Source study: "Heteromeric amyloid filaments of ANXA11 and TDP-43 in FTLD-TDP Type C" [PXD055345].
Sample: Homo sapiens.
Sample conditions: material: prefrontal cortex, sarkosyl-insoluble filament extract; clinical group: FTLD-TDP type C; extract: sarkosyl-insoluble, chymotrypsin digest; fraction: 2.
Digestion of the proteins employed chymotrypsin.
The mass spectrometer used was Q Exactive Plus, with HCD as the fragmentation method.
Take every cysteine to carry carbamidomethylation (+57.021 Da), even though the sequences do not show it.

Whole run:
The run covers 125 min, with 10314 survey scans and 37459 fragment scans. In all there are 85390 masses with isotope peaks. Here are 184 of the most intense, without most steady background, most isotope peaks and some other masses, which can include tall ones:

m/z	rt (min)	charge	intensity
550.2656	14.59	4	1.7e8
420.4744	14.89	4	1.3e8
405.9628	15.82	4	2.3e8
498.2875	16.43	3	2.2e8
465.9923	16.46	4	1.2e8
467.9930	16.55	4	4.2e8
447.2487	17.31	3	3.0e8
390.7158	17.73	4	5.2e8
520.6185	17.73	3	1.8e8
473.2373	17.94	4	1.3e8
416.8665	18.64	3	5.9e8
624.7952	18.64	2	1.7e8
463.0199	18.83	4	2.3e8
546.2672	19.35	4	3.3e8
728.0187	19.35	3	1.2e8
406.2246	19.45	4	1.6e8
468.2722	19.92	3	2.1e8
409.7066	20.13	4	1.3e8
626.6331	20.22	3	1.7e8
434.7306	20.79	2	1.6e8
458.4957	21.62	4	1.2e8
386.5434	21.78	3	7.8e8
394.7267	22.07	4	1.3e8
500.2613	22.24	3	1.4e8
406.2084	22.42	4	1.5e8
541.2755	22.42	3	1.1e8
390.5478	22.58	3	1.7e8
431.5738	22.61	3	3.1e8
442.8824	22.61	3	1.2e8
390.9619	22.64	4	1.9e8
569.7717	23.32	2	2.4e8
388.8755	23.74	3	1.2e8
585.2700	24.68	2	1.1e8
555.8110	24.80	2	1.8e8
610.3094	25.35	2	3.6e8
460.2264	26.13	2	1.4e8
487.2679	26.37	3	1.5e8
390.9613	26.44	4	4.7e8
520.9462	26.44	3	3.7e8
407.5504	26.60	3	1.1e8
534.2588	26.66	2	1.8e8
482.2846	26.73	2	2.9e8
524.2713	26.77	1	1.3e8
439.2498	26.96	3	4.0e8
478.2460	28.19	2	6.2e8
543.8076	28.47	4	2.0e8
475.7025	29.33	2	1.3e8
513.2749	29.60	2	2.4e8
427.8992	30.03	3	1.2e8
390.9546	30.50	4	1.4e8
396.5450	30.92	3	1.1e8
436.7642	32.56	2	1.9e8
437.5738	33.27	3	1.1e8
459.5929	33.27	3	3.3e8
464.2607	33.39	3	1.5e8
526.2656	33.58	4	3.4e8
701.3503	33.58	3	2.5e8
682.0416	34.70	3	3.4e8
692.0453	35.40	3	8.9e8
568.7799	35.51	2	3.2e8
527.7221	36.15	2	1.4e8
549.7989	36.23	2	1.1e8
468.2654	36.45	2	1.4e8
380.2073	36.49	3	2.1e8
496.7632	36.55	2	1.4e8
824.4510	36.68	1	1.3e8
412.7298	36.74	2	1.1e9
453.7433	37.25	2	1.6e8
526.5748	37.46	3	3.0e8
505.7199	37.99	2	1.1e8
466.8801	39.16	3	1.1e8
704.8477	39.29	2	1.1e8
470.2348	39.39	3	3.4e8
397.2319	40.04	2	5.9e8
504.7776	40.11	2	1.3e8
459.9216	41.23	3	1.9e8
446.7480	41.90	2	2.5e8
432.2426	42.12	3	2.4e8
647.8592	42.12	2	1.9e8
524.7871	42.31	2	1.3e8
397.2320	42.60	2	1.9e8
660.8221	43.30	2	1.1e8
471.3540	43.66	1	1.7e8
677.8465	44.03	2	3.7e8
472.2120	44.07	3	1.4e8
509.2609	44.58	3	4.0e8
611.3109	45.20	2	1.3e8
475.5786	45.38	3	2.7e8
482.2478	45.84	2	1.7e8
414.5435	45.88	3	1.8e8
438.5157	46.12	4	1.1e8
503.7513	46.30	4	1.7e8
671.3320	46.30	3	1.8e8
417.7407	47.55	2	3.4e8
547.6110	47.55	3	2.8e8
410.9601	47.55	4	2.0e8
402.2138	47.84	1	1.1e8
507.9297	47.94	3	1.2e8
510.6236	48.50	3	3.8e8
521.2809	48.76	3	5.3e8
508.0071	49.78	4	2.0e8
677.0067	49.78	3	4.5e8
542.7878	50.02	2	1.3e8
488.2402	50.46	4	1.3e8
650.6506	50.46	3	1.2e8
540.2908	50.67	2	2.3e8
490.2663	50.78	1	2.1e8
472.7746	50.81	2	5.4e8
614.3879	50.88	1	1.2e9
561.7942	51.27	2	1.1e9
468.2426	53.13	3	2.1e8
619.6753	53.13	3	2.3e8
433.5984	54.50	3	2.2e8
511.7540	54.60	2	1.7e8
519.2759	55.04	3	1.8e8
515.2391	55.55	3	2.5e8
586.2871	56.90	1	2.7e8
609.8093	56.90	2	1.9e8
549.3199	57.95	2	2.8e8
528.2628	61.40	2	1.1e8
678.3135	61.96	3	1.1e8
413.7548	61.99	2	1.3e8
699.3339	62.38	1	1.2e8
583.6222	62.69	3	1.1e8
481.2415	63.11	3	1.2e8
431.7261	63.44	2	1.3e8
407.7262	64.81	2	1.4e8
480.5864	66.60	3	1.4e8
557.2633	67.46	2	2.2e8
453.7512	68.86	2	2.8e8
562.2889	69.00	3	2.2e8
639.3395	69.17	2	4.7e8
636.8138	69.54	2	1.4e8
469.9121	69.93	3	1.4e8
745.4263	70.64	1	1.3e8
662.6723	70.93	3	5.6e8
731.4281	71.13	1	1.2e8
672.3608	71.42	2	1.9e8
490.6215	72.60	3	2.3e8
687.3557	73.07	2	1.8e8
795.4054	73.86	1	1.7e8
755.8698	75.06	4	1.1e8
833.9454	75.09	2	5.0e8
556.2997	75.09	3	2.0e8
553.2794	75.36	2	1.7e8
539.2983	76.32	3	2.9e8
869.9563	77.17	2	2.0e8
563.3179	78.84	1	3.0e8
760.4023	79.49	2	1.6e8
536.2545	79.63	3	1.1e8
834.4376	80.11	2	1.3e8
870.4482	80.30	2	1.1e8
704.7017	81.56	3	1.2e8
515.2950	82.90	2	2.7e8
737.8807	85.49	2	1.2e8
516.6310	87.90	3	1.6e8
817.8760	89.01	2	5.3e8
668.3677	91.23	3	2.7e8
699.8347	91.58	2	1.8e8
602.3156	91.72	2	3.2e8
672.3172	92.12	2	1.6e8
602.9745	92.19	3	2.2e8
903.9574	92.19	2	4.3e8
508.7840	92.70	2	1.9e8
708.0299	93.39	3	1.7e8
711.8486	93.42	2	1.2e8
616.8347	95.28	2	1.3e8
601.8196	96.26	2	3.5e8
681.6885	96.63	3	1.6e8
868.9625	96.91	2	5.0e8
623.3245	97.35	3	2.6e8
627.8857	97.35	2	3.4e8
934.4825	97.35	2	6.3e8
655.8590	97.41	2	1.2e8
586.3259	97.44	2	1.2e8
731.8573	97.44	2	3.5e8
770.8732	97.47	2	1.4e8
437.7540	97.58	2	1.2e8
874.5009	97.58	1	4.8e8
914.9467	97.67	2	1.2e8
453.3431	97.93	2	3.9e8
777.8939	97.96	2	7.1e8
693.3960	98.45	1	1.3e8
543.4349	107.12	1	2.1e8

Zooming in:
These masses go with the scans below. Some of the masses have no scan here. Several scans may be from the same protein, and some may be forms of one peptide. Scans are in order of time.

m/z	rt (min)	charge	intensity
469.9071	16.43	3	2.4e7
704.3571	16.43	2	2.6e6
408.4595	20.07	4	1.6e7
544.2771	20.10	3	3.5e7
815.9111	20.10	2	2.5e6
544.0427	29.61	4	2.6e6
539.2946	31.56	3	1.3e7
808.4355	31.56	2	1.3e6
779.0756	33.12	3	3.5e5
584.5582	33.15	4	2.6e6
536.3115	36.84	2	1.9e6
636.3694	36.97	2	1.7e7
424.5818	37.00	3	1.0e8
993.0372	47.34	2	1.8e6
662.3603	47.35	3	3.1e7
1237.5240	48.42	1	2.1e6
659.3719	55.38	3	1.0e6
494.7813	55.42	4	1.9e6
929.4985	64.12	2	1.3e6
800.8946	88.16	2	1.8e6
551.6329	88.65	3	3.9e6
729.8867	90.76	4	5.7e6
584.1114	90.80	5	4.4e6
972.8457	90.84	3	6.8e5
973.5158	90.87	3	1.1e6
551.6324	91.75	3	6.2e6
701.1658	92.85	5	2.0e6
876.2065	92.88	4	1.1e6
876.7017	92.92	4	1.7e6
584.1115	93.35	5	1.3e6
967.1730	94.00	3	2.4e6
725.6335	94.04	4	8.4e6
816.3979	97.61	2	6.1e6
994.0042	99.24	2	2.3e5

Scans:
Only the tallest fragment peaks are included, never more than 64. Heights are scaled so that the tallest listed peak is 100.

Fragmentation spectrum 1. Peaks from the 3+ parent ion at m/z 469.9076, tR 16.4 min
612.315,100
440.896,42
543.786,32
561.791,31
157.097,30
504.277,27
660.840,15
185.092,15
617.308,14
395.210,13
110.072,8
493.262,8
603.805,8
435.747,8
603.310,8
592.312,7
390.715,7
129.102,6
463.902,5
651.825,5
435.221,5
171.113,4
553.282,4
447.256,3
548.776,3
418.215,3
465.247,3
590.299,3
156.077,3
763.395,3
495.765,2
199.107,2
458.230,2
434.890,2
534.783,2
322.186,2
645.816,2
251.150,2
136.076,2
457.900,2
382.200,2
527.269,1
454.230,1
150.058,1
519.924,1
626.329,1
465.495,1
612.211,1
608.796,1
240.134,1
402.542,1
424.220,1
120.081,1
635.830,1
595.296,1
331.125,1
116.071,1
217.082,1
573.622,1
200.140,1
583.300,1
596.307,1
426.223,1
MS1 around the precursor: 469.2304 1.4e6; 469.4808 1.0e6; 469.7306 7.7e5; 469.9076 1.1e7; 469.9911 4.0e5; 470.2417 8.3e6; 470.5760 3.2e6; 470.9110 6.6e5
Ranked matches:
- SPTDNLPRGSRAH: 99%
Annotation: 110.07 -> imm H | 156.08 -> y1 | 157.10 -> a2 | 171.11 -> PT-CO internal | 185.09 -> b2 | 199.11 -> PT internal | 217.08 -> TD internal | 331.13 -> TDN internal | 382.20 -> y7-NH3²⁺ | 390.72 -> y7²⁺ | 440.90 -> y12³⁺ | 447.26 -> y8²⁺ | 463.90 -> prec-H2O³⁺ | 495.77 -> y9-NH3²⁺ | 504.28 -> y9²⁺ | 527.27 -> y5 | 553.28 -> y10-NH3²⁺ | 561.79 -> y10²⁺ | 603.31 -> y11-H2O²⁺ | 603.81 -> y11-NH3²⁺ | 612.32 -> y11²⁺ | 660.84 -> y12²⁺ | 763.40 -> y7-NH3

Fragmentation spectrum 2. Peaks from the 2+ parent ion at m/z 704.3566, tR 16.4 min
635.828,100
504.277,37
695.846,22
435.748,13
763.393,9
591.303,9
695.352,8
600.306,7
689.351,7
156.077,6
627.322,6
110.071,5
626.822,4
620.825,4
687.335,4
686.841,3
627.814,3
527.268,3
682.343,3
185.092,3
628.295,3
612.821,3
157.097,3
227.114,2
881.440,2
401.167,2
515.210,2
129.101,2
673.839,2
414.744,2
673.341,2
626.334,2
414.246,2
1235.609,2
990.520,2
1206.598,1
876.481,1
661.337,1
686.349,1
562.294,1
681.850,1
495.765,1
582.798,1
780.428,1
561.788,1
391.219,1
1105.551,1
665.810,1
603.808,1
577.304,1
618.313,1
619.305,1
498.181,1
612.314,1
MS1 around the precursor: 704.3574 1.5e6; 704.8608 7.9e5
Same neutral mass as scan 1, in a different charge state and at about the same time. The peaks in common include that scan's b2, y1, y5, y9²⁺, y10²⁺ and y11²⁺.
Ranked matches:
- SPTDNLPRGSRAH: 99%
Annotation: 110.07 -> imm H | 156.08 -> y1 | 157.10 -> a2 | 185.09 -> b2 | 227.11 -> y2 | 401.17 -> b4 | 495.77 -> y9-NH3²⁺ | 498.18 -> b5-NH3 | 504.28 -> y9²⁺ | 515.21 -> b5 | 527.27 -> y5 | 561.79 -> y10²⁺ | 562.29 -> y10²⁺ iso1 | 591.30 -> b11²⁺ | 603.81 -> y11-NH3²⁺ | 612.31 -> y11²⁺ | 618.31 -> b12-NH3²⁺ | 626.82 -> b12²⁺ | 627.32 -> b12²⁺ iso1 | 628.30 -> b6 | 695.35 -> prec-H2O²⁺ | 695.85 -> prec-NH3²⁺ | 763.39 -> y7-NH3 | 780.43 -> y7 | 876.48 -> y8-NH3 | 881.44 -> b8 | 990.52 -> y9-NH3 | 1105.55 -> y10-NH3 | 1206.60 -> y11-NH3 | 1235.61 -> b12-NH3

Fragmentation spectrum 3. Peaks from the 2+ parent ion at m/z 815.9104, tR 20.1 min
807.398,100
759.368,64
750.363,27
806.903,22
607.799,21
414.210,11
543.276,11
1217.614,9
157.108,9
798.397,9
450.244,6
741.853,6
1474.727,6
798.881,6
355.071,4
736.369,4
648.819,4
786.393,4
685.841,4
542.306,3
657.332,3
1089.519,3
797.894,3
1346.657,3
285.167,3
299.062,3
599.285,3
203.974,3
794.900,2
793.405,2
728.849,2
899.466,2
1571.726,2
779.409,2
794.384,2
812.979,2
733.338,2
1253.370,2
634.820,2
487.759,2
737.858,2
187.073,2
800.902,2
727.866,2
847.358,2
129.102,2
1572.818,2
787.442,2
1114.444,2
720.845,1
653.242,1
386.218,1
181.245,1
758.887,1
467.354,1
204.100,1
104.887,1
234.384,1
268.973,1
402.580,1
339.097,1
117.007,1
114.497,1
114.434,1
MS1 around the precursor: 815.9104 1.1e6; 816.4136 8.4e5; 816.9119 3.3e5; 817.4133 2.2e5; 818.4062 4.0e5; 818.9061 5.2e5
Ranked matches:
- RQEKGGSRGEEVGEL: 99%
Annotation: 187.07 -> GE internal | 285.17 -> b2 | 386.22 -> a3 | 414.21 -> b3 | 450.24 -> b8²⁺ | 542.31 -> b4 | 543.28 -> b10²⁺ | 599.29 -> b11-NH3²⁺ | 607.80 -> b11²⁺ | 648.82 -> b12-NH3²⁺ | 657.33 -> b12²⁺ | 685.84 -> b13²⁺ | 728.85 -> y14-H2O²⁺ | 737.86 -> y14²⁺ | 741.85 -> b14-NH3²⁺ | 750.36 -> b14²⁺ | 806.90 -> prec-H2O²⁺ | 807.40 -> prec-NH3²⁺ | 1089.52 -> y11 | 1217.61 -> y12 | 1346.66 -> y13

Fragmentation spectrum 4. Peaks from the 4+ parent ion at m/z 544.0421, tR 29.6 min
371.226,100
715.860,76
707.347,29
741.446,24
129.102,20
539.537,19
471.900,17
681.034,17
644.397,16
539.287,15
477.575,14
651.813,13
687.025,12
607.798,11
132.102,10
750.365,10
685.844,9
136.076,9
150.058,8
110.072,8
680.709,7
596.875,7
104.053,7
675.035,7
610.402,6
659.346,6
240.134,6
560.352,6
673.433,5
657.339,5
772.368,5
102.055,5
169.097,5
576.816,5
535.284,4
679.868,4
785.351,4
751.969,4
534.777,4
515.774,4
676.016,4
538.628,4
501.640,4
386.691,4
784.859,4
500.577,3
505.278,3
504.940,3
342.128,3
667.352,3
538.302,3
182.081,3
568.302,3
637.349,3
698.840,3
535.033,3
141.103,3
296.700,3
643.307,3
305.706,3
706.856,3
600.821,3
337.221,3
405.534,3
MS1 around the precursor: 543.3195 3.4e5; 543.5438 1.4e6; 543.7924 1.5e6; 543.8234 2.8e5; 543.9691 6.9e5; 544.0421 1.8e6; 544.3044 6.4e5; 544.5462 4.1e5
Ranked matches:
- RQEKGGSRGEEVGELSRGKL selected as M+1: 90%
Annotation: 102.06 -> imm E | 132.10 -> y1 | 337.22 -> y6²⁺ | 405.53 -> b11³⁺ | 500.58 -> b14³⁺ | 539.29 -> prec-H2O⁴⁺ | 539.54 -> prec-NH3⁴⁺ | 560.35 -> y5 | 607.80 -> b11²⁺ | 637.35 -> y12²⁺ | 657.34 -> b12²⁺ | 673.43 -> y6 | 685.84 -> b13²⁺ | 750.37 -> b14²⁺

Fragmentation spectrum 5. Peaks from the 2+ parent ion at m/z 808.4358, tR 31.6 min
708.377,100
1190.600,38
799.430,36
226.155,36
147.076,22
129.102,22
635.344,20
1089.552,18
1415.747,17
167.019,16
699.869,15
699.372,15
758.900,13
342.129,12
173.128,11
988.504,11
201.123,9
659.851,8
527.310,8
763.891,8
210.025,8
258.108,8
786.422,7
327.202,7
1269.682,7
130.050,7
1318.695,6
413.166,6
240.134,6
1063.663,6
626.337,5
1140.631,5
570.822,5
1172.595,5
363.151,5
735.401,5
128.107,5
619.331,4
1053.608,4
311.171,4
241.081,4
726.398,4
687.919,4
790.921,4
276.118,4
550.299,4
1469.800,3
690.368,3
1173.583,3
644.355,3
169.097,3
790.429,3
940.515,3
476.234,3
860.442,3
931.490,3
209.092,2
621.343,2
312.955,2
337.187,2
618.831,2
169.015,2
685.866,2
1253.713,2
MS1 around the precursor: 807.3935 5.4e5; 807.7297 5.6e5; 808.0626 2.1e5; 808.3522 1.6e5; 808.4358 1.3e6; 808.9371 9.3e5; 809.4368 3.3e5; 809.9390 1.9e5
Ranked matches:
- VTPKTTGARVELSEQ: 99%
Annotation: 130.05 -> y1-NH3 | 147.08 -> y1 | 173.13 -> a2 | 201.12 -> b2 | 226.16 -> PK internal | 258.11 -> y2-H2O | 276.12 -> y2 | 327.20 -> TPK internal | 363.15 -> y3 | 476.23 -> y4 | 570.82 -> b11²⁺ | 659.85 -> y12²⁺ | 699.37 -> y13-H2O²⁺ | 699.87 -> y13-NH3²⁺ | 708.38 -> y13²⁺ | 726.40 -> b14-H2O²⁺ | 735.40 -> b14²⁺ | 758.90 -> y14²⁺ | 799.43 -> prec-H2O²⁺ | 860.44 -> y7 | 931.49 -> y8 | 988.50 -> y9 | 1089.55 -> y10 | 1140.63 -> b11 | 1172.60 -> y11-H2O | 1173.58 -> y11-NH3 | 1190.60 -> y11 | 1253.71 -> b12 | 1318.70 -> y12 | 1415.75 -> y13 | 1469.80 -> b14

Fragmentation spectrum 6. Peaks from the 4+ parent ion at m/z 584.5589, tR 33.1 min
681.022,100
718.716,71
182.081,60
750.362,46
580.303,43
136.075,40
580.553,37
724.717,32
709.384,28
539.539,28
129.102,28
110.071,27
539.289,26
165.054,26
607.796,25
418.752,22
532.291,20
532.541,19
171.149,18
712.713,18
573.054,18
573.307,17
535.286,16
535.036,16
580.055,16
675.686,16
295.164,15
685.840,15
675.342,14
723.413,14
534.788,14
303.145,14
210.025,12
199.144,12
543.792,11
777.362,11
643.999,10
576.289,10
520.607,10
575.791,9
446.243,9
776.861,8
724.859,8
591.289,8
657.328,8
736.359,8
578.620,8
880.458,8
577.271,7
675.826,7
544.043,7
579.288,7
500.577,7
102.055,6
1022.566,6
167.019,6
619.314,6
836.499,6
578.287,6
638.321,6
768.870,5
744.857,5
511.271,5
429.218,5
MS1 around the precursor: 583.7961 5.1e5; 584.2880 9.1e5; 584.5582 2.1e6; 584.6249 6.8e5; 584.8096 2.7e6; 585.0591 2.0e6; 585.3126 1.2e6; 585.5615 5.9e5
Relative to scan 3, the neutral mass is about 704.40 Da heavier. Shared peaks include that scan's b11²⁺, b12²⁺, b13²⁺ and b14²⁺.
Ranked matches:
- RQEKGGSRGEEVGELSRGKLY: 90%
Annotation: 102.06 -> imm E | 136.08 -> imm Y | 182.08 -> y1 | 295.16 -> y2 | 418.75 -> y7²⁺ | 500.58 -> b14³⁺ | 580.06 -> prec-H2O⁴⁺ | 580.30 -> prec-NH3⁴⁺ | 580.55 -> prec-NH3⁴⁺ iso1 | 607.80 -> b11²⁺ | 619.31 -> b17³⁺ | 638.32 -> b18³⁺ | 657.33 -> b12²⁺ | 681.02 -> b19³⁺ | 685.84 -> b13²⁺ | 718.72 -> b20³⁺ | 723.41 -> y6 | 750.36 -> b14²⁺ | 836.50 -> y7 | 1022.57 -> y9

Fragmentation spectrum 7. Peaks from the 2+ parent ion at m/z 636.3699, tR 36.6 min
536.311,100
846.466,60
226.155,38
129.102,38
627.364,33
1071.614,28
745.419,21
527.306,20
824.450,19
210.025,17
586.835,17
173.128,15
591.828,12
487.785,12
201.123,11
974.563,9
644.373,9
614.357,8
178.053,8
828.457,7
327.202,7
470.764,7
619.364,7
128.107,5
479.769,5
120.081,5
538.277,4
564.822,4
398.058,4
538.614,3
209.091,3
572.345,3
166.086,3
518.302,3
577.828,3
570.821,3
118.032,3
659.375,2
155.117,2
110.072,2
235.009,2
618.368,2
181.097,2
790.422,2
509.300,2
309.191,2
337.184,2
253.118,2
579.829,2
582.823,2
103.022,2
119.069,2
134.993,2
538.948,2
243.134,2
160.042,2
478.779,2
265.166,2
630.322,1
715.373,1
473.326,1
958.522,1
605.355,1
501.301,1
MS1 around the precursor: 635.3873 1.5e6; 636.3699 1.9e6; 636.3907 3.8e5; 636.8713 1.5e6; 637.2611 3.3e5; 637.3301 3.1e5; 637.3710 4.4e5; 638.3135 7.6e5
Relative to scan 5, the neutral mass is about 344.13 Da lighter. Shared peaks include scan 5's b2 and b11²⁺. Moved by the same mass, divided by the ion's charge: that scan's y9 to 644.37 (y6 here), y10 to 745.42 (y7 here), y11 to 846.47 (y8 here), y12 to 974.56 (y9 here), y12²⁺ to 487.79 (y9²⁺ here).
Ranked matches:
- VTPKTTGARVEL: 99%
Annotation: 173.13 -> a2 | 201.12 -> b2 | 226.16 -> PK internal | 243.13 -> y2-H2O | 309.19 -> TPK-H2O internal | 327.20 -> TPK internal | 478.78 -> y9-H2O²⁺ | 487.79 -> y9²⁺ | 527.31 -> y10-H2O²⁺ | 536.31 -> y10²⁺ | 570.82 -> b11²⁺ | 577.83 -> y11-H2O²⁺ | 586.84 -> y11²⁺ | 627.36 -> prec-H2O²⁺ | 644.37 -> y6 | 745.42 -> y7 | 828.46 -> y8-H2O | 846.47 -> y8 | 974.56 -> y9 | 1071.61 -> y10

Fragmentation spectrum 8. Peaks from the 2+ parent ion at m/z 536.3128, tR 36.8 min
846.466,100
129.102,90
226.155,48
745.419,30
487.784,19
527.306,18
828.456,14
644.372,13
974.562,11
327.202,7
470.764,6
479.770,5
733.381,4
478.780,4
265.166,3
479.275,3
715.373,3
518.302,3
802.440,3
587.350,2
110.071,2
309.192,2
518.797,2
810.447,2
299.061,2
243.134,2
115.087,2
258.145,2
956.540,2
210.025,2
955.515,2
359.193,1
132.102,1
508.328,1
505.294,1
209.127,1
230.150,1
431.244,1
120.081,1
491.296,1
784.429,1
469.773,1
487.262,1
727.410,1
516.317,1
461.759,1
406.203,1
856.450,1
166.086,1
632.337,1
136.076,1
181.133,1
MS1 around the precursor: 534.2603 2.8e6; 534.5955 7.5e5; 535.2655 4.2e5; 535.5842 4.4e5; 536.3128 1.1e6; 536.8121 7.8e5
Against scan 7, this peptide measures about 200.11 Da lighter. Recurring here: scan 7's y6, y7, y8, y9 and y9²⁺. Moved by the same mass, divided by the ion's charge: scan 7's b11²⁺ to 470.76 (b9²⁺ here).
Ranked matches:
- PKTTGARVEL: 99%
Annotation: 132.10 -> y1 | 209.13 -> b2-NH3 | 226.16 -> b2 | 230.15 -> KT internal | 243.13 -> y2-H2O | 309.19 -> b3-H2O | 327.20 -> b3 | 461.76 -> b9-H2O²⁺ | 470.76 -> b9²⁺ | 478.78 -> y9-H2O²⁺ | 479.28 -> y9-NH3²⁺ | 487.78 -> y9²⁺ | 516.32 -> y4 | 527.31 -> prec-H2O²⁺ | 587.35 -> y5 | 644.37 -> y6 | 727.41 -> y7-H2O | 745.42 -> y7 | 828.46 -> y8-H2O | 846.47 -> y8 | 974.56 -> y9

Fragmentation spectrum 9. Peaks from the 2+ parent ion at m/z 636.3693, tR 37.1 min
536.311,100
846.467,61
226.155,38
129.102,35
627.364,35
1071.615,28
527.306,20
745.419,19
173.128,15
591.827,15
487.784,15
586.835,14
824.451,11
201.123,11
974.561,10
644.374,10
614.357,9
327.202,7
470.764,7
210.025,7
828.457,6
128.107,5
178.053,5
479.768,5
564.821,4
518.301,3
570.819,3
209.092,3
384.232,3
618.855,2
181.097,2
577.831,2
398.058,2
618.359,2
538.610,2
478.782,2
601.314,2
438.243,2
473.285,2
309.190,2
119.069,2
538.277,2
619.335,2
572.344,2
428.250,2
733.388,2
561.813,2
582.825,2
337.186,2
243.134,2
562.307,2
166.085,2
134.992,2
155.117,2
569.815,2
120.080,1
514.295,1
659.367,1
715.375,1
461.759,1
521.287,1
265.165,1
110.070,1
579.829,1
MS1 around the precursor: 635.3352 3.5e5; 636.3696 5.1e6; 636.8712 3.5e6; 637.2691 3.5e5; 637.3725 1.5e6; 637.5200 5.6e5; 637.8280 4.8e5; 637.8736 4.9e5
The same precursor as scan 7. The peaks in common include scan 7's y6, y7, y8, y9, y9²⁺, y10, y10²⁺ and y11²⁺.
Ranked matches:
- VTPKTTGARVEL: 99%
Annotation: 173.13 -> a2 | 201.12 -> b2 | 226.16 -> PK internal | 243.13 -> y2-H2O | 309.19 -> TPK-H2O internal | 327.20 -> TPK internal | 384.23 -> GARV internal | 428.25 -> TPKT internal | 478.78 -> y9-H2O²⁺ | 487.78 -> y9²⁺ | 527.31 -> y10-H2O²⁺ | 536.31 -> y10²⁺ | 561.81 -> b11-H2O²⁺ | 562.31 -> b11-NH3²⁺ | 570.82 -> b11²⁺ | 577.83 -> y11-H2O²⁺ | 586.84 -> y11²⁺ | 627.36 -> prec-H2O²⁺ | 644.37 -> y6 | 745.42 -> y7 | 828.46 -> y8-H2O | 846.47 -> y8 | 974.56 -> y9 | 1071.62 -> y10

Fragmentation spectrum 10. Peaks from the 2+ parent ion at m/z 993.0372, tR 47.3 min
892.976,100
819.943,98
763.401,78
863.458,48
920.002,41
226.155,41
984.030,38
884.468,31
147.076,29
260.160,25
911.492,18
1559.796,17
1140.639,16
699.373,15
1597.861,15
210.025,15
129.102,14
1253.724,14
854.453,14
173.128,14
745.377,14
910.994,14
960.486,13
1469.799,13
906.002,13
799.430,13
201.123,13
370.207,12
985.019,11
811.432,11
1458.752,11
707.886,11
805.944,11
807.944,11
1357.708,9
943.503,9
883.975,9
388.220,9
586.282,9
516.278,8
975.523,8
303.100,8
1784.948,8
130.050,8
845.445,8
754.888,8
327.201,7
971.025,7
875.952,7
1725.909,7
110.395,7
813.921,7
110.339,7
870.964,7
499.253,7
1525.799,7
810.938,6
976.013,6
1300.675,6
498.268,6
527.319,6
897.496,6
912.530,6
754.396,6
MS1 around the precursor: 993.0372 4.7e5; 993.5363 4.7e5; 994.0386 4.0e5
Relative to scan 5, the neutral mass is about 369.20 Da heavier. Shared peaks include that scan's b2, b11, b12, b14 and y1. Shifted by that mass, divided by the ion's charge: that scan's b14²⁺ to 920.00 (b17²⁺ here), y4 to 845.45 (y7 here), y8 to 1300.68 (y11 here), y9 to 1357.71 (y12 here), y10 to 1458.75 (y13 here).
Ranked matches:
- VTPKTTGARVELSEQQLQ: 99%
Annotation: 130.05 -> y1-NH3 | 147.08 -> y1 | 173.13 -> a2 | 201.12 -> b2 | 226.16 -> PK internal | 260.16 -> y2 | 327.20 -> TPK internal | 370.21 -> y3-H2O | 388.22 -> y3 | 498.27 -> y4-H2O | 499.25 -> y4-NH3 | 516.28 -> y4 | 527.32 -> b5 | 799.43 -> b15²⁺ | 845.45 -> y7 | 854.45 -> b16-H2O²⁺ | 863.46 -> b16²⁺ | 883.98 -> y16-H2O²⁺ | 884.47 -> y16-NH3²⁺ | 892.98 -> y16²⁺ | 910.99 -> b17-H2O²⁺ | 911.49 -> b17-NH3²⁺ | 912.53 -> b9 | 920.00 -> b17²⁺ | 943.50 -> y17²⁺ | 984.03 -> prec-H2O²⁺ | 1140.64 -> b11 | 1253.72 -> b12 | 1300.68 -> y11 | 1357.71 -> y12 | 1458.75 -> y13 | 1469.80 -> b14 | 1559.80 -> y14 | 1597.86 -> b15 | 1725.91 -> b16 | 1784.95 -> y16

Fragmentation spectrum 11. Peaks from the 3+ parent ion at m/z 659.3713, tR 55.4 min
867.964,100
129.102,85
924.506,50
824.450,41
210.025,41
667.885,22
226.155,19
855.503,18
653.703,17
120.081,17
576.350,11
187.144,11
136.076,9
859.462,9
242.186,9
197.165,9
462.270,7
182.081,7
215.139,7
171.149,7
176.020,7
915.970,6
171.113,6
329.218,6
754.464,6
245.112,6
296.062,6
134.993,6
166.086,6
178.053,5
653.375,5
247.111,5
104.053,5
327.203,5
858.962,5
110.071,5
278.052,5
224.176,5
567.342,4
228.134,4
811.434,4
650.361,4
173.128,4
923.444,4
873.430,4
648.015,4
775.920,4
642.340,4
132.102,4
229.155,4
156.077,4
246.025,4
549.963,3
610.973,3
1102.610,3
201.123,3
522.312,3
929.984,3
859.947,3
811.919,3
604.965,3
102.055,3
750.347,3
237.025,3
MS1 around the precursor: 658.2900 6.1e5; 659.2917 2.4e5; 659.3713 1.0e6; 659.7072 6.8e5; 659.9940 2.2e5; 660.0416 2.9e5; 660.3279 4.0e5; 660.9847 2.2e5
Ranked matches:
- KLSPTDNLPRGSRAHITL: 90%
Annotation: 110.07 -> imm H | 132.10 -> y1 | 173.13 -> LS-CO internal | 201.12 -> LS internal | 215.14 -> y2-H2O | 224.18 -> b2-H2O | 228.13 -> NL internal | 242.19 -> b2 | 329.22 -> b3 | 642.34 -> b6 | 653.70 -> prec-NH3³⁺ | 667.89 -> y12²⁺ | 775.92 -> y14²⁺ | 824.45 -> y15²⁺ | 858.96 -> y16-H2O²⁺ | 859.46 -> y16-H2O²⁺ iso1 | 867.96 -> y16²⁺ | 924.51 -> y17²⁺

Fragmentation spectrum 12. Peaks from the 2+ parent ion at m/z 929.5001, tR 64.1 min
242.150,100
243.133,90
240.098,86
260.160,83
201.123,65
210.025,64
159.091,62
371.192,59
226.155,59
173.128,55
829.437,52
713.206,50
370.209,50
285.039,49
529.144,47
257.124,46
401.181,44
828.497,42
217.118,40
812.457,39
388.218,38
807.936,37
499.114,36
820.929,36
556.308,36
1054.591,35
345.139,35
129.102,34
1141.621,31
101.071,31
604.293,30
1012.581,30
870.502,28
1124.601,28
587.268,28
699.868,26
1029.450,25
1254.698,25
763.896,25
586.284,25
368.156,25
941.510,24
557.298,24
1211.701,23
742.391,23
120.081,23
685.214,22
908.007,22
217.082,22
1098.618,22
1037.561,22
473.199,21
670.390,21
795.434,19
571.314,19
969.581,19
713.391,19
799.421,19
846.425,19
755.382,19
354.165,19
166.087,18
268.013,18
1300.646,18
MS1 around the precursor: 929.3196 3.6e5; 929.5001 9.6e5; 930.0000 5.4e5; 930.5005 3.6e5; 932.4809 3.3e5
Ranked matches:
- VTPKTTGAR(+0.98)VELSEQQL: 40%
- something else: 60%
Annotation: 101.07 -> imm Q | 173.13 -> a2 | 201.12 -> b2 | 242.15 -> y2-H2O | 243.13 -> y2-NH3 | 260.16 -> y2 | 345.14 -> SEQ internal | 370.21 -> y3-H2O | 371.19 -> y3-NH3 | 388.22 -> y3 | 473.20 -> SEQQ internal | 556.31 -> PKTTGA internal | 571.31 -> b11²⁺ | 586.28 -> y5-H2O | 587.27 -> y5-NH3 | 604.29 -> y5 | 820.93 -> y15-NH3²⁺ | 829.44 -> y15²⁺ | 846.43 -> y7 | 1012.58 -> b10 | 1124.60 -> b11-NH3 | 1141.62 -> b11 | 1254.70 -> b12

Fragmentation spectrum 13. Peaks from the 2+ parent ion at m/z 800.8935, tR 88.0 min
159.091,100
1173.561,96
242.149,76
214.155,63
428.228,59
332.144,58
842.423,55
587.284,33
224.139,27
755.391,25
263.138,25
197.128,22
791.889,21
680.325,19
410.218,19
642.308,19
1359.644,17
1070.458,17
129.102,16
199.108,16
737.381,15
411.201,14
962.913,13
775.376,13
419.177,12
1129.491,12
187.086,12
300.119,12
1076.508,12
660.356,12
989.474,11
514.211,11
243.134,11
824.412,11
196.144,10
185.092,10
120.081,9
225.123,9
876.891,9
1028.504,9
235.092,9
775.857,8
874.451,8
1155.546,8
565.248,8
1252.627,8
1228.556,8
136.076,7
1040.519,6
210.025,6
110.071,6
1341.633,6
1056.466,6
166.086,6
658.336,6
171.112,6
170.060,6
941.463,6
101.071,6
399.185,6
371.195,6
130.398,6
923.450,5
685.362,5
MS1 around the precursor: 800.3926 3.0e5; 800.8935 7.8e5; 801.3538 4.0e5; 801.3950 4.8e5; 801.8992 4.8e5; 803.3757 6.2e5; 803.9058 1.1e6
Ranked matches:
- QLWPSDVDKLSPTD: 99%
Annotation: 101.07 -> a1 | 159.09 -> imm W | 171.11 -> PT-CO internal | 185.09 -> PS internal | 199.11 -> PT internal | 214.16 -> a2 | 224.14 -> b2-H2O | 225.12 -> b2-NH3 | 235.09 -> y2 | 242.15 -> b2 | 300.12 -> PSD internal | 332.14 -> y3 | 399.19 -> PSDV internal | 410.22 -> b3-H2O | 411.20 -> b3-NH3 | 419.18 -> y4 | 428.23 -> b3 | 514.21 -> PSDVD internal | 587.28 -> y11²⁺ | 642.31 -> PSDVDK internal | 660.36 -> y6 | 680.33 -> y12²⁺ | 775.38 -> y7 | 791.89 -> prec-H2O²⁺ | 874.45 -> y8 | 989.47 -> y9 | 1076.51 -> y10 | 1155.55 -> y11-H2O | 1173.56 -> y11 | 1252.63 -> b11-NH3 | 1341.63 -> y12-H2O | 1359.64 -> y12

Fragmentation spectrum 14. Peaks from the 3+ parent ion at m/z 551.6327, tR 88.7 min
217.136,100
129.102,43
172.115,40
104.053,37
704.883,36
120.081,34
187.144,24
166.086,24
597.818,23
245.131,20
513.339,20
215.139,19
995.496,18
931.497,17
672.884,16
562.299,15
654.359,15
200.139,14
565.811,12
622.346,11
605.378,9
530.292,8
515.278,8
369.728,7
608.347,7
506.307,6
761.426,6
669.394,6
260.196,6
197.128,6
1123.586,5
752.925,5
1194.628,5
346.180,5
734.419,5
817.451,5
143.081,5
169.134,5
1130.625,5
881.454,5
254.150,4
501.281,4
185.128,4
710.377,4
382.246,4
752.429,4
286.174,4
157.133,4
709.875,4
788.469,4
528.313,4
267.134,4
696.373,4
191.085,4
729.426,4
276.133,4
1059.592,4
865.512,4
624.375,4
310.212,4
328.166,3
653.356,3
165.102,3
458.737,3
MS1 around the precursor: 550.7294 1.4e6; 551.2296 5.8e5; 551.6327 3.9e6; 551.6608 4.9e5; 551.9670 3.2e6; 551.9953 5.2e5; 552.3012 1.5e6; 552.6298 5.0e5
Ranked matches:
- MLTLAKNM(+15.99)EVRAIF: 99%
Annotation: 104.05 -> imm M | 120.08 -> imm F | 157.13 -> LA-CO internal | 166.09 -> y1 | 185.13 -> LA internal | 187.14 -> LT-CO internal | 197.13 -> LT-H2O internal | 200.14 -> AK internal | 215.14 -> LT internal | 217.14 -> a2 | 245.13 -> b2 | 286.17 -> TLA internal | 328.17 -> b3-H2O | 346.18 -> b3 | 506.31 -> y4 | 562.30 -> y9²⁺ | 597.82 -> y10²⁺ | 605.38 -> y5 | 654.36 -> y11²⁺ | 672.88 -> y12-CH4SO²⁺ | 696.37 -> y12-NH3²⁺ | 704.88 -> y12²⁺ | 729.43 -> y13-CH4SO²⁺ | 734.42 -> y6 | 761.43 -> y13²⁺ | 817.45 -> y7-CH4SO | 881.45 -> y7 | 931.50 -> y8-CH4SO | 995.50 -> y8 | 1059.59 -> y9-CH4SO | 1123.59 -> y9 | 1130.63 -> y10-CH4SO | 1194.63 -> y10

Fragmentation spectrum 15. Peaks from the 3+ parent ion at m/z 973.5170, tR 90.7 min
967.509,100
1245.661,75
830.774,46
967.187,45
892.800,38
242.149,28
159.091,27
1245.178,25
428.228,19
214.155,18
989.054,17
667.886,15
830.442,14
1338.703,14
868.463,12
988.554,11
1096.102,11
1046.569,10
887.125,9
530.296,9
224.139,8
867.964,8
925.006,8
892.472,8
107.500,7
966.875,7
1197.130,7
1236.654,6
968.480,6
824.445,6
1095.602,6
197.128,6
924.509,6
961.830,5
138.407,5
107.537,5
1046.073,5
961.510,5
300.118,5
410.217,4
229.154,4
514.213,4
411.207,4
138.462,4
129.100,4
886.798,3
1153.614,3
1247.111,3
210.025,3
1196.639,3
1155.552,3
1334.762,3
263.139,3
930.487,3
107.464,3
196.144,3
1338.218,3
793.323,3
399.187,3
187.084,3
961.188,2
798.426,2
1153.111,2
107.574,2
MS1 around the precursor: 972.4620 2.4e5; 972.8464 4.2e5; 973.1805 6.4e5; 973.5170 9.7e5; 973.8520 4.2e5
Ranked matches:
- QLWPSDVDKLSPTDNLPRGSRAHITL selected as M+2: 90%
Annotation: 159.09 -> imm W | 214.16 -> a2 | 224.14 -> b2-H2O | 242.15 -> b2 | 300.12 -> PSD internal | 399.19 -> PSDV internal | 410.22 -> b3-H2O | 411.21 -> b3-NH3 | 428.23 -> b3 | 514.21 -> PSDVD internal | 667.89 -> y12²⁺ | 824.45 -> y15²⁺ | 830.44 -> y23³⁺ | 830.77 -> y23³⁺ iso1 | 867.96 -> y16²⁺ | 868.46 -> y16²⁺ iso1 | 892.47 -> y24³⁺ | 892.80 -> y24³⁺ iso1 | 924.51 -> y17²⁺ | 925.01 -> y17²⁺ iso1 | 988.55 -> y18²⁺ | 989.05 -> y18²⁺ iso1 | 1046.07 -> y19²⁺ | 1046.57 -> y19²⁺ iso1 | 1095.60 -> y20²⁺ | 1096.10 -> y20²⁺ iso1 | 1153.11 -> y21²⁺ | 1153.61 -> y21²⁺ iso1 | 1196.64 -> y22²⁺ | 1236.65 -> y23-NH3²⁺ | 1334.76 -> y12

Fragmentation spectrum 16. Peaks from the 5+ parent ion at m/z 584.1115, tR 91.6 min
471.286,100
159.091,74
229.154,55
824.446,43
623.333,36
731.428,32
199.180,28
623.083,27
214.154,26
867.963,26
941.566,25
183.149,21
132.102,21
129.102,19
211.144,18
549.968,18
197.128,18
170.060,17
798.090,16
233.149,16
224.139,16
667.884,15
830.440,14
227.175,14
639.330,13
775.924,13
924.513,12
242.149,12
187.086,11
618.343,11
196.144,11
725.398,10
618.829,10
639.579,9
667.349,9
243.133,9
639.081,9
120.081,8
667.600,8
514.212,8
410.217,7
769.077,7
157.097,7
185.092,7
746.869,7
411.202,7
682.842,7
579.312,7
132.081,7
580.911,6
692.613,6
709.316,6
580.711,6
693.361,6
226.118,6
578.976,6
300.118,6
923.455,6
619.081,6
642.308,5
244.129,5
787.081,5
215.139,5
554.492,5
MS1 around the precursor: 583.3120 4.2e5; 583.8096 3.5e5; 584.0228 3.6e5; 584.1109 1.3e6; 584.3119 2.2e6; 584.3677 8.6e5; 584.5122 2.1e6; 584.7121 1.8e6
Relative to scan 11, this peptide measures about 940.43 Da heavier. Recurring here: scan 11's y1, y12²⁺, y14²⁺, y15²⁺, y16²⁺ and y17²⁺.
Ranked matches:
- QLWPSDVDKLSPTDNLPRGSRAHITL: 90%
Annotation: 132.10 -> y1 | 159.09 -> imm W | 214.15 -> a2 | 215.14 -> y2-H2O | 224.14 -> b2-H2O | 233.15 -> y2 | 242.15 -> b2 | 300.12 -> PSD internal | 410.22 -> b3-H2O | 411.20 -> b3-NH3 | 514.21 -> PSDVD internal | 549.97 -> y15³⁺ | 578.98 -> y16³⁺ | 579.31 -> y16³⁺ iso1 | 580.71 -> prec-NH3⁵⁺ | 580.91 -> prec-NH3⁵⁺ iso1 | 642.31 -> PSDVDK internal | 667.88 -> y12²⁺ | 725.40 -> y13²⁺ | 769.08 -> y21³⁺ | 775.92 -> y14²⁺ | 798.09 -> y22³⁺ | 824.45 -> y15²⁺ | 830.44 -> y23³⁺ | 867.96 -> y16²⁺ | 924.51 -> y17²⁺

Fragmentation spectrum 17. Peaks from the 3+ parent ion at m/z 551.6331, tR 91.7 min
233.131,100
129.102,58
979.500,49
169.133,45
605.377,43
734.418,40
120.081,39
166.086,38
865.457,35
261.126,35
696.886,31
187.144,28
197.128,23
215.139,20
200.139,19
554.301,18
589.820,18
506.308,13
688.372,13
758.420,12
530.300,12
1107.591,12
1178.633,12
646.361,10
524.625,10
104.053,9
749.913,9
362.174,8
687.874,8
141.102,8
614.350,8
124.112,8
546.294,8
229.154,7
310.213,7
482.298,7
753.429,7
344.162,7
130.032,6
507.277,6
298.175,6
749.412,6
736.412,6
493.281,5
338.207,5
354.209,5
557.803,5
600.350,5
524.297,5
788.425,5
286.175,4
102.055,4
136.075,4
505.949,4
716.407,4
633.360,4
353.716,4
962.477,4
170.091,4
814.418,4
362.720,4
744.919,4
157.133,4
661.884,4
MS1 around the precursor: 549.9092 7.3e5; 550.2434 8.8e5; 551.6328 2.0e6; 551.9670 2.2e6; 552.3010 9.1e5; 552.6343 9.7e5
Same precursor as scan 14, but 3 min later. A modification may sit on another residue here, which would move the fragments between the two sites. The peaks in common include scan 14's y1, y4, y5 and y6.
Ranked matches:
- M(+15.99)LTLAKNMEVRAIF: 99%
Annotation: 102.06 -> imm E | 104.05 -> imm M | 120.08 -> imm F | 166.09 -> y1 | 187.14 -> LT-CO internal | 197.13 -> b2-CH4SO | 200.14 -> AK internal | 215.14 -> LT internal | 233.13 -> a2 | 261.13 -> b2 | 286.18 -> TLA internal | 298.18 -> b3-CH4SO | 344.16 -> b3-H2O | 362.17 -> b3 | 482.30 -> b5-CH4SO | 506.31 -> y4 | 530.30 -> prec-CH4SO³⁺ | 546.29 -> b5 | 554.30 -> y9²⁺ | 589.82 -> y10²⁺ | 605.38 -> y5 | 646.36 -> y11²⁺ | 688.37 -> y12-NH3²⁺ | 696.89 -> y12²⁺ | 716.41 -> y6-H2O | 734.42 -> y6 | 744.92 -> y13-NH3²⁺ | 753.43 -> y13²⁺ | 788.43 -> b7 | 865.46 -> y7 | 962.48 -> y8-NH3 | 979.50 -> y8 | 1107.59 -> y9 | 1178.63 -> y10

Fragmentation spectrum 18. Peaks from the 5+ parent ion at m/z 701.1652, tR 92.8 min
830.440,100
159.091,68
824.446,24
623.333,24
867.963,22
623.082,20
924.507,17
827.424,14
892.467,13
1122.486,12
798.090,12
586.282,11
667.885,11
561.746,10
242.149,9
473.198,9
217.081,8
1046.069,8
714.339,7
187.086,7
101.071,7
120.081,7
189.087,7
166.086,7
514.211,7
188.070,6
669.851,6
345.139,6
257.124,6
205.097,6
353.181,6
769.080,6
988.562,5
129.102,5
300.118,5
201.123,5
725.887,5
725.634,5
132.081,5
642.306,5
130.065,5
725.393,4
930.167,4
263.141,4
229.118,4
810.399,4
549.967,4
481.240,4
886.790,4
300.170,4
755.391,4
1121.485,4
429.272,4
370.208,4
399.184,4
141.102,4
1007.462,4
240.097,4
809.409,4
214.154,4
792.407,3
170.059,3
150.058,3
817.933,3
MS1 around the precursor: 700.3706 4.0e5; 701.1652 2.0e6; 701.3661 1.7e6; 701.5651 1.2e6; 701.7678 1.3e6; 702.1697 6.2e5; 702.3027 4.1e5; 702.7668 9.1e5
Against scan 16, the neutral mass is about 585.27 Da heavier. Shared peaks include scan 16's y13²⁺, y15²⁺, y15³⁺, y16²⁺, y17²⁺, y21³⁺, y22³⁺ and y23³⁺. Moved by the same mass: scan 16's b2 to 827.42 (b7 here).
Ranked matches:
- SEQQLQLWPSDVDKLSPTDNLPRGSRAHITL: 99%
Annotation: 101.07 -> imm Q | 159.09 -> imm W | 189.09 -> a2 | 201.12 -> LS internal | 217.08 -> b2 | 242.15 -> y4²⁺ | 257.12 -> QQ internal | 300.12 -> PSD internal | 300.17 -> LW internal | 345.14 -> b3 | 370.21 -> QQL internal | 399.18 -> PSDV internal | 473.20 -> b4 | 514.21 -> PSDVD internal | 549.97 -> y15³⁺ | 586.28 -> b5 | 642.31 -> PSDVDK internal | 667.89 -> y12²⁺ | 714.34 -> b6 | 725.39 -> y13²⁺ | 769.08 -> y21³⁺ | 798.09 -> y22³⁺ | 809.41 -> b7-H2O | 810.40 -> b7-NH3 | 824.45 -> y15²⁺ | 827.42 -> b7 | 830.44 -> y23³⁺ | 867.96 -> y16²⁺ | 892.47 -> y24³⁺ | 924.51 -> y17²⁺ | 930.17 -> y25³⁺ | 988.56 -> y18²⁺ | 1046.07 -> y19²⁺

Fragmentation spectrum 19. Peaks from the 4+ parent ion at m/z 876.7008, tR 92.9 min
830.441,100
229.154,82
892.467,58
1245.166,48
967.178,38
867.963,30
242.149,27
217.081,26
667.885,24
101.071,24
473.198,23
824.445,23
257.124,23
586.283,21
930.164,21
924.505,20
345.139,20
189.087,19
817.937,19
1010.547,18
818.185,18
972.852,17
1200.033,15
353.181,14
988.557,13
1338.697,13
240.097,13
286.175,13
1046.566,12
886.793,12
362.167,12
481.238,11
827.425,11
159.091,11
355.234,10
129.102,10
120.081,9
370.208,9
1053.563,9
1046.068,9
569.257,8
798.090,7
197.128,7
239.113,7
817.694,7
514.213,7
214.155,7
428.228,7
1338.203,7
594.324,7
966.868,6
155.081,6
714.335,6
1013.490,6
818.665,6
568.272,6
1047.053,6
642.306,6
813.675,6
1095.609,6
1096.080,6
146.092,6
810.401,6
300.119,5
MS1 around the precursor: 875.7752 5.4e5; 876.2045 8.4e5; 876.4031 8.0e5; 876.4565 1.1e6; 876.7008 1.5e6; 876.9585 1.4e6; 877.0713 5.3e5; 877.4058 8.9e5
Ranked matches:
- SEQQLQLWPSDVDKLSPTDNLPRGSRAHITL selected as M+2: 90%
Annotation: 101.07 -> imm Q | 159.09 -> imm W | 189.09 -> a2 | 217.08 -> b2 | 242.15 -> y4²⁺ | 257.12 -> QQ internal | 300.12 -> PSD internal | 345.14 -> b3 | 355.23 -> LQL internal | 370.21 -> QQL internal | 428.23 -> QLW internal | 473.20 -> b4 | 514.21 -> PSDVD internal | 568.27 -> b5-H2O | 569.26 -> b5-NH3 | 586.28 -> b5 | 642.31 -> PSDVDK internal | 667.89 -> y12²⁺ | 714.34 -> b6 | 798.09 -> y22³⁺ | 810.40 -> b7-NH3 | 824.45 -> y15²⁺ | 827.43 -> b7 | 830.44 -> y23³⁺ | 867.96 -> y16²⁺ | 892.47 -> y24³⁺ | 924.51 -> y17²⁺ | 930.16 -> y25³⁺ | 972.85 -> y26³⁺ | 988.56 -> y18²⁺ | 1010.55 -> y27³⁺ | 1046.07 -> y19²⁺ | 1046.57 -> y19²⁺ iso1 | 1095.61 -> y20²⁺ | 1245.17 -> y23²⁺ | 1338.20 -> y24²⁺ | 1338.70 -> y24²⁺ iso1

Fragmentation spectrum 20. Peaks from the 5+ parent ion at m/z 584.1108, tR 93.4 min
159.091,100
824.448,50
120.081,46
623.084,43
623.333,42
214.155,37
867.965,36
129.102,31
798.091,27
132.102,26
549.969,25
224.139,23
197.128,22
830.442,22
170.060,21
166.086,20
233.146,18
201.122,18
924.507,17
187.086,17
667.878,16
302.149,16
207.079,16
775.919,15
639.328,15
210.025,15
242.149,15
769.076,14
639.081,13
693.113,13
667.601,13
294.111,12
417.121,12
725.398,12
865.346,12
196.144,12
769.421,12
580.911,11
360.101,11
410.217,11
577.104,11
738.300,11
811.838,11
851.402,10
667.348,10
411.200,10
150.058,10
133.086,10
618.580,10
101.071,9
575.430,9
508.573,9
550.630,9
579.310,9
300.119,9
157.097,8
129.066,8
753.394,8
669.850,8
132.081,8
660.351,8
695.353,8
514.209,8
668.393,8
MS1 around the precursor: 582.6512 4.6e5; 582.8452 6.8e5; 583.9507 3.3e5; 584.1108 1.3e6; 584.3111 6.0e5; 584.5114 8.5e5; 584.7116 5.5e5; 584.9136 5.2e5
Same precursor as scan 16, but 2 min later. The peaks in common include that scan's y14²⁺, y15²⁺, y15³⁺, y16²⁺, y17²⁺, y21³⁺, y22³⁺ and y23³⁺.
Ranked matches:
- QLWPSDVDKLSPTDNLPRGSRAHITL: 90%
Annotation: 101.07 -> a1 | 132.10 -> y1 | 159.09 -> imm W | 201.12 -> LS internal | 214.16 -> a2 | 224.14 -> b2-H2O | 233.15 -> y2 | 242.15 -> b2 | 300.12 -> PSD internal | 410.22 -> b3-H2O | 411.20 -> b3-NH3 | 549.97 -> y15³⁺ | 725.40 -> y13²⁺ | 769.08 -> y21³⁺ | 775.92 -> y14²⁺ | 798.09 -> y22³⁺ | 824.45 -> y15²⁺ | 830.44 -> y23³⁺ | 867.97 -> y16²⁺ | 924.51 -> y17²⁺

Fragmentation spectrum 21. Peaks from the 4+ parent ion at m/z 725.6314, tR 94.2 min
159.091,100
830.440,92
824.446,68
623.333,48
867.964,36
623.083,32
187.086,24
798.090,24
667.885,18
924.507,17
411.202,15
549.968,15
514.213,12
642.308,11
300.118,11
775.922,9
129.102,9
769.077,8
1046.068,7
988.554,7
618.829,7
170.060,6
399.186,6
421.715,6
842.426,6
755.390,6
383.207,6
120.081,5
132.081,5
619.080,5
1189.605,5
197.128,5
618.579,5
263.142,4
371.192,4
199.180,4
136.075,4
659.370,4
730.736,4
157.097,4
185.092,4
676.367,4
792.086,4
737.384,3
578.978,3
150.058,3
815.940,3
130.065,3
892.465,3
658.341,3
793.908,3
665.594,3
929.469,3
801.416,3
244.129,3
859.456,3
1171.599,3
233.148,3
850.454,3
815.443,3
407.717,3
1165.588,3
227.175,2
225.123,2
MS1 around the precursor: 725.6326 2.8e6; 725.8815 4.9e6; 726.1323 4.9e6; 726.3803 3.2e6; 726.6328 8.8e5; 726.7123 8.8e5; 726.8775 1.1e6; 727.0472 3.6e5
Compared with scan 20, the neutral mass is about 17.02 Da lighter. Recurring here: that scan's y14²⁺, y15²⁺, y15³⁺, y16²⁺, y17²⁺, y21³⁺, y22³⁺ and y23³⁺. Moved by the same mass: that scan's b2 to 225.12.
Ranked matches:
- (-17.03)-QLWPSDVDKLSPTDNLPRGSRAHITL: 99%
Annotation: 157.10 -> PS-CO internal | 159.09 -> imm W | 185.09 -> PS internal | 197.13 -> a2 | 225.12 -> b2 | 233.15 -> y2 | 244.13 -> DK internal | 300.12 -> PSD internal | 383.21 -> a3 | 399.19 -> PSDV internal | 411.20 -> b3 | 514.21 -> PSDVD internal | 549.97 -> y15³⁺ | 578.98 -> y16³⁺ | 623.08 -> y23⁴⁺ | 623.33 -> y23⁴⁺ iso1 | 642.31 -> PSDVDK internal | 659.37 -> y18³⁺ | 667.89 -> y12²⁺ | 730.74 -> y20³⁺ | 769.08 -> y21³⁺ | 775.92 -> y14²⁺ | 798.09 -> y22³⁺ | 815.44 -> y15-H2O²⁺ | 815.94 -> y15-NH3²⁺ | 824.45 -> y15²⁺ | 830.44 -> y23³⁺ | 859.46 -> y16-NH3²⁺ | 867.96 -> y16²⁺ | 892.47 -> y24³⁺ | 924.51 -> y17²⁺ | 988.55 -> y18²⁺ | 1046.07 -> y19²⁺ | 1165.59 -> b10

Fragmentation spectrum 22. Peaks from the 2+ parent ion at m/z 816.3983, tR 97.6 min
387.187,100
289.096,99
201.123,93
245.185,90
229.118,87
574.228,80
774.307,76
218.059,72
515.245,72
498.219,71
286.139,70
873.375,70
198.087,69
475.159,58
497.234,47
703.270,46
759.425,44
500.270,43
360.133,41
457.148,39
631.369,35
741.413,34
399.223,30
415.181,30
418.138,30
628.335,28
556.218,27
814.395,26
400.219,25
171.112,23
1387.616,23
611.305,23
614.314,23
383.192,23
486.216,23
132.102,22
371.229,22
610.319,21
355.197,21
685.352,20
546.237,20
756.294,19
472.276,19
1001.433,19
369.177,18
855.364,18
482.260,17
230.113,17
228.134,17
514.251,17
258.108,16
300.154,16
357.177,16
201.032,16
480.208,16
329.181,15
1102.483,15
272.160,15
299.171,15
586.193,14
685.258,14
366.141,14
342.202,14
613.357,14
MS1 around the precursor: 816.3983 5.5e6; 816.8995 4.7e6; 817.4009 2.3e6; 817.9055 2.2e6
Ranked matches:
- GCAADVEAVQTGLDLL: 99%
Annotation: 132.10 -> y1 | 171.11 -> AV internal | 201.12 -> VE-CO internal | 218.06 -> b2 | 228.13 -> VQ internal | 229.12 -> VE internal | 230.11 -> QT internal | 245.19 -> y2 | 258.11 -> AAD internal | 272.16 -> TGL internal | 286.14 -> ADV internal | 289.10 -> b3 | 299.17 -> AVQ internal | 300.15 -> VEA internal | 329.18 -> VQT internal | 342.20 -> y3-H2O | 357.18 -> AADV internal | 360.13 -> b4 | 387.19 -> TGLD internal | 399.22 -> VEAV internal | 400.22 -> AVQT internal | 415.18 -> ADVE internal | 418.14 -> CAAD internal | 457.15 -> b5-H2O | 475.16 -> b5 | 546.24 -> a6 | 556.22 -> b6-H2O | 574.23 -> b6 | 613.36 -> y6-H2O | 631.37 -> y6 | 685.26 -> b7-H2O | 703.27 -> b7 | 741.41 -> y7-H2O | 756.29 -> b8-H2O | 759.43 -> y7 | 774.31 -> b8 | 855.36 -> b9-H2O | 873.38 -> b9 | 1001.43 -> b10 | 1102.48 -> b11 | 1387.62 -> b14

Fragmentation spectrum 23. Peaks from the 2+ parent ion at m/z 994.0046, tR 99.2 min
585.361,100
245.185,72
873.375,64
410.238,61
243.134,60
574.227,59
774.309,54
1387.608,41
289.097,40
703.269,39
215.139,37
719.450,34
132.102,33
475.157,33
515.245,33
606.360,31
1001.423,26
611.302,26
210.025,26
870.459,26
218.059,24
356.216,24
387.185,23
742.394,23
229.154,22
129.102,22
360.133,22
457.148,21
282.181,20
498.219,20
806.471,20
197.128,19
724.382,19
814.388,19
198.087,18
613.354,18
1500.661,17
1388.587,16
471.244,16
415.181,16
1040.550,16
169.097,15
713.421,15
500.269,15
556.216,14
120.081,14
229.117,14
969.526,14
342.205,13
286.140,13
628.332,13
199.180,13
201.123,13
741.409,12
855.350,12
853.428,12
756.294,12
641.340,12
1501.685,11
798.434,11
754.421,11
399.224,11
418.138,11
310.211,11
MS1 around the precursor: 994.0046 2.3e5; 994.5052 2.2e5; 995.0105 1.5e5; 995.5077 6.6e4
Compared with scan 22, this peptide measures about 355.21 Da heavier. Shared peaks include that scan's b6, b7, b8, b9, b10, b14, y1 and y2.
Ranked matches:
- GCAADVEAVQTGLDLLEIL: 99%
Annotation: 132.10 -> y1 | 218.06 -> b2 | 245.19 -> y2 | 286.14 -> ADV internal | 289.10 -> b3 | 356.22 -> y3-H2O | 360.13 -> b4 | 387.19 -> TGLD internal | 399.22 -> VEAV internal | 415.18 -> ADVE internal | 418.14 -> CAAD internal | 457.15 -> b5-H2O | 471.24 -> DLLE internal | 475.16 -> b5 | 556.22 -> b6-H2O | 574.23 -> b6 | 703.27 -> b7 | 756.29 -> b8-H2O | 774.31 -> b8 | 873.38 -> b9 | 1001.42 -> b10 | 1387.61 -> b14

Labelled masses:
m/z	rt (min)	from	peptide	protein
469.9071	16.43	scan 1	SPTDNLPRGSRAH	CNP
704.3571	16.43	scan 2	SPTDNLPRGSRAH	CNP
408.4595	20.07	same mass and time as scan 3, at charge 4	RQEKGGSRGEEVGEL	CNP
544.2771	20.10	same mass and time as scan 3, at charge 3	RQEKGGSRGEEVGEL	CNP
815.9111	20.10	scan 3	RQEKGGSRGEEVGEL	CNP
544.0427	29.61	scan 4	RQEKGGSRGEEVGELSRGKL selected as M+1	CNP
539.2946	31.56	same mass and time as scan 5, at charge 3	VTPKTTGARVELSEQ	CNP
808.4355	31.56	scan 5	VTPKTTGARVELSEQ	CNP
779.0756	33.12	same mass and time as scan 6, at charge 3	RQEKGGSRGEEVGELSRGKLY	CNP
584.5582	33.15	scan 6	RQEKGGSRGEEVGELSRGKLY	CNP
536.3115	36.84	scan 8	PKTTGARVEL	CNP
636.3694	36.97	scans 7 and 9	VTPKTTGARVEL	CNP
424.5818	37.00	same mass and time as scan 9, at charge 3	VTPKTTGARVEL	CNP
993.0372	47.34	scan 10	VTPKTTGARVELSEQQLQ	CNP
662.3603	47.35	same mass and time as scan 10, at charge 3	VTPKTTGARVELSEQQLQ	CNP
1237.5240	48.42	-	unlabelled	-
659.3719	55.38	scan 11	KLSPTDNLPRGSRAHITL	CNP
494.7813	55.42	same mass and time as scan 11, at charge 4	KLSPTDNLPRGSRAHITL	CNP
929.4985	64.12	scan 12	VTPKTTGAR(+0.98)VELSEQQL (only a guess)	CNP, if the peptide is right
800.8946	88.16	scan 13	QLWPSDVDKLSPTD	CNP
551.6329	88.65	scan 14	MLTLAKNM(+15.99)EVRAIF	CNP
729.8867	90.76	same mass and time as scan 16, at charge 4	QLWPSDVDKLSPTDNLPRGSRAHITL	CNP
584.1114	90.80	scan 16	QLWPSDVDKLSPTDNLPRGSRAHITL	CNP
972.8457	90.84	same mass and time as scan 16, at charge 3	QLWPSDVDKLSPTDNLPRGSRAHITL	CNP
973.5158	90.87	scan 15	QLWPSDVDKLSPTDNLPRGSRAHITL selected as M+2	CNP
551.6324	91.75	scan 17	M(+15.99)LTLAKNMEVRAIF	CNP
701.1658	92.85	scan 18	SEQQLQLWPSDVDKLSPTDNLPRGSRAHITL	CNP
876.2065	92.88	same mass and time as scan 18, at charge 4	SEQQLQLWPSDVDKLSPTDNLPRGSRAHITL	CNP
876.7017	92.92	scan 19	SEQQLQLWPSDVDKLSPTDNLPRGSRAHITL selected as M+2	CNP
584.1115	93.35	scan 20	QLWPSDVDKLSPTDNLPRGSRAHITL	CNP
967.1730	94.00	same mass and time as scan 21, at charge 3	(-17.03)-QLWPSDVDKLSPTDNLPRGSRAHITL	CNP
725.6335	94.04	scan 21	(-17.03)-QLWPSDVDKLSPTDNLPRGSRAHITL	CNP
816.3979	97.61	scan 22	GCAADVEAVQTGLDLL	CNP
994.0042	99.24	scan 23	GCAADVEAVQTGLDLLEIL	CNP

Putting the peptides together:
- Scans 1, 2, 3, 4, 5, 6, 7, 8, 9, 10, 11, 13, 14, 15, 16, 17, 18, 19, 20, 21, 22 and 23: 15 peptides of 2',3'-cyclic-nucleotide 3'-phosphodiesterase (CNP, P09543). These scans cover residues 291-373 and 381-394 of its 421 residues. Scan 12 may belong here too.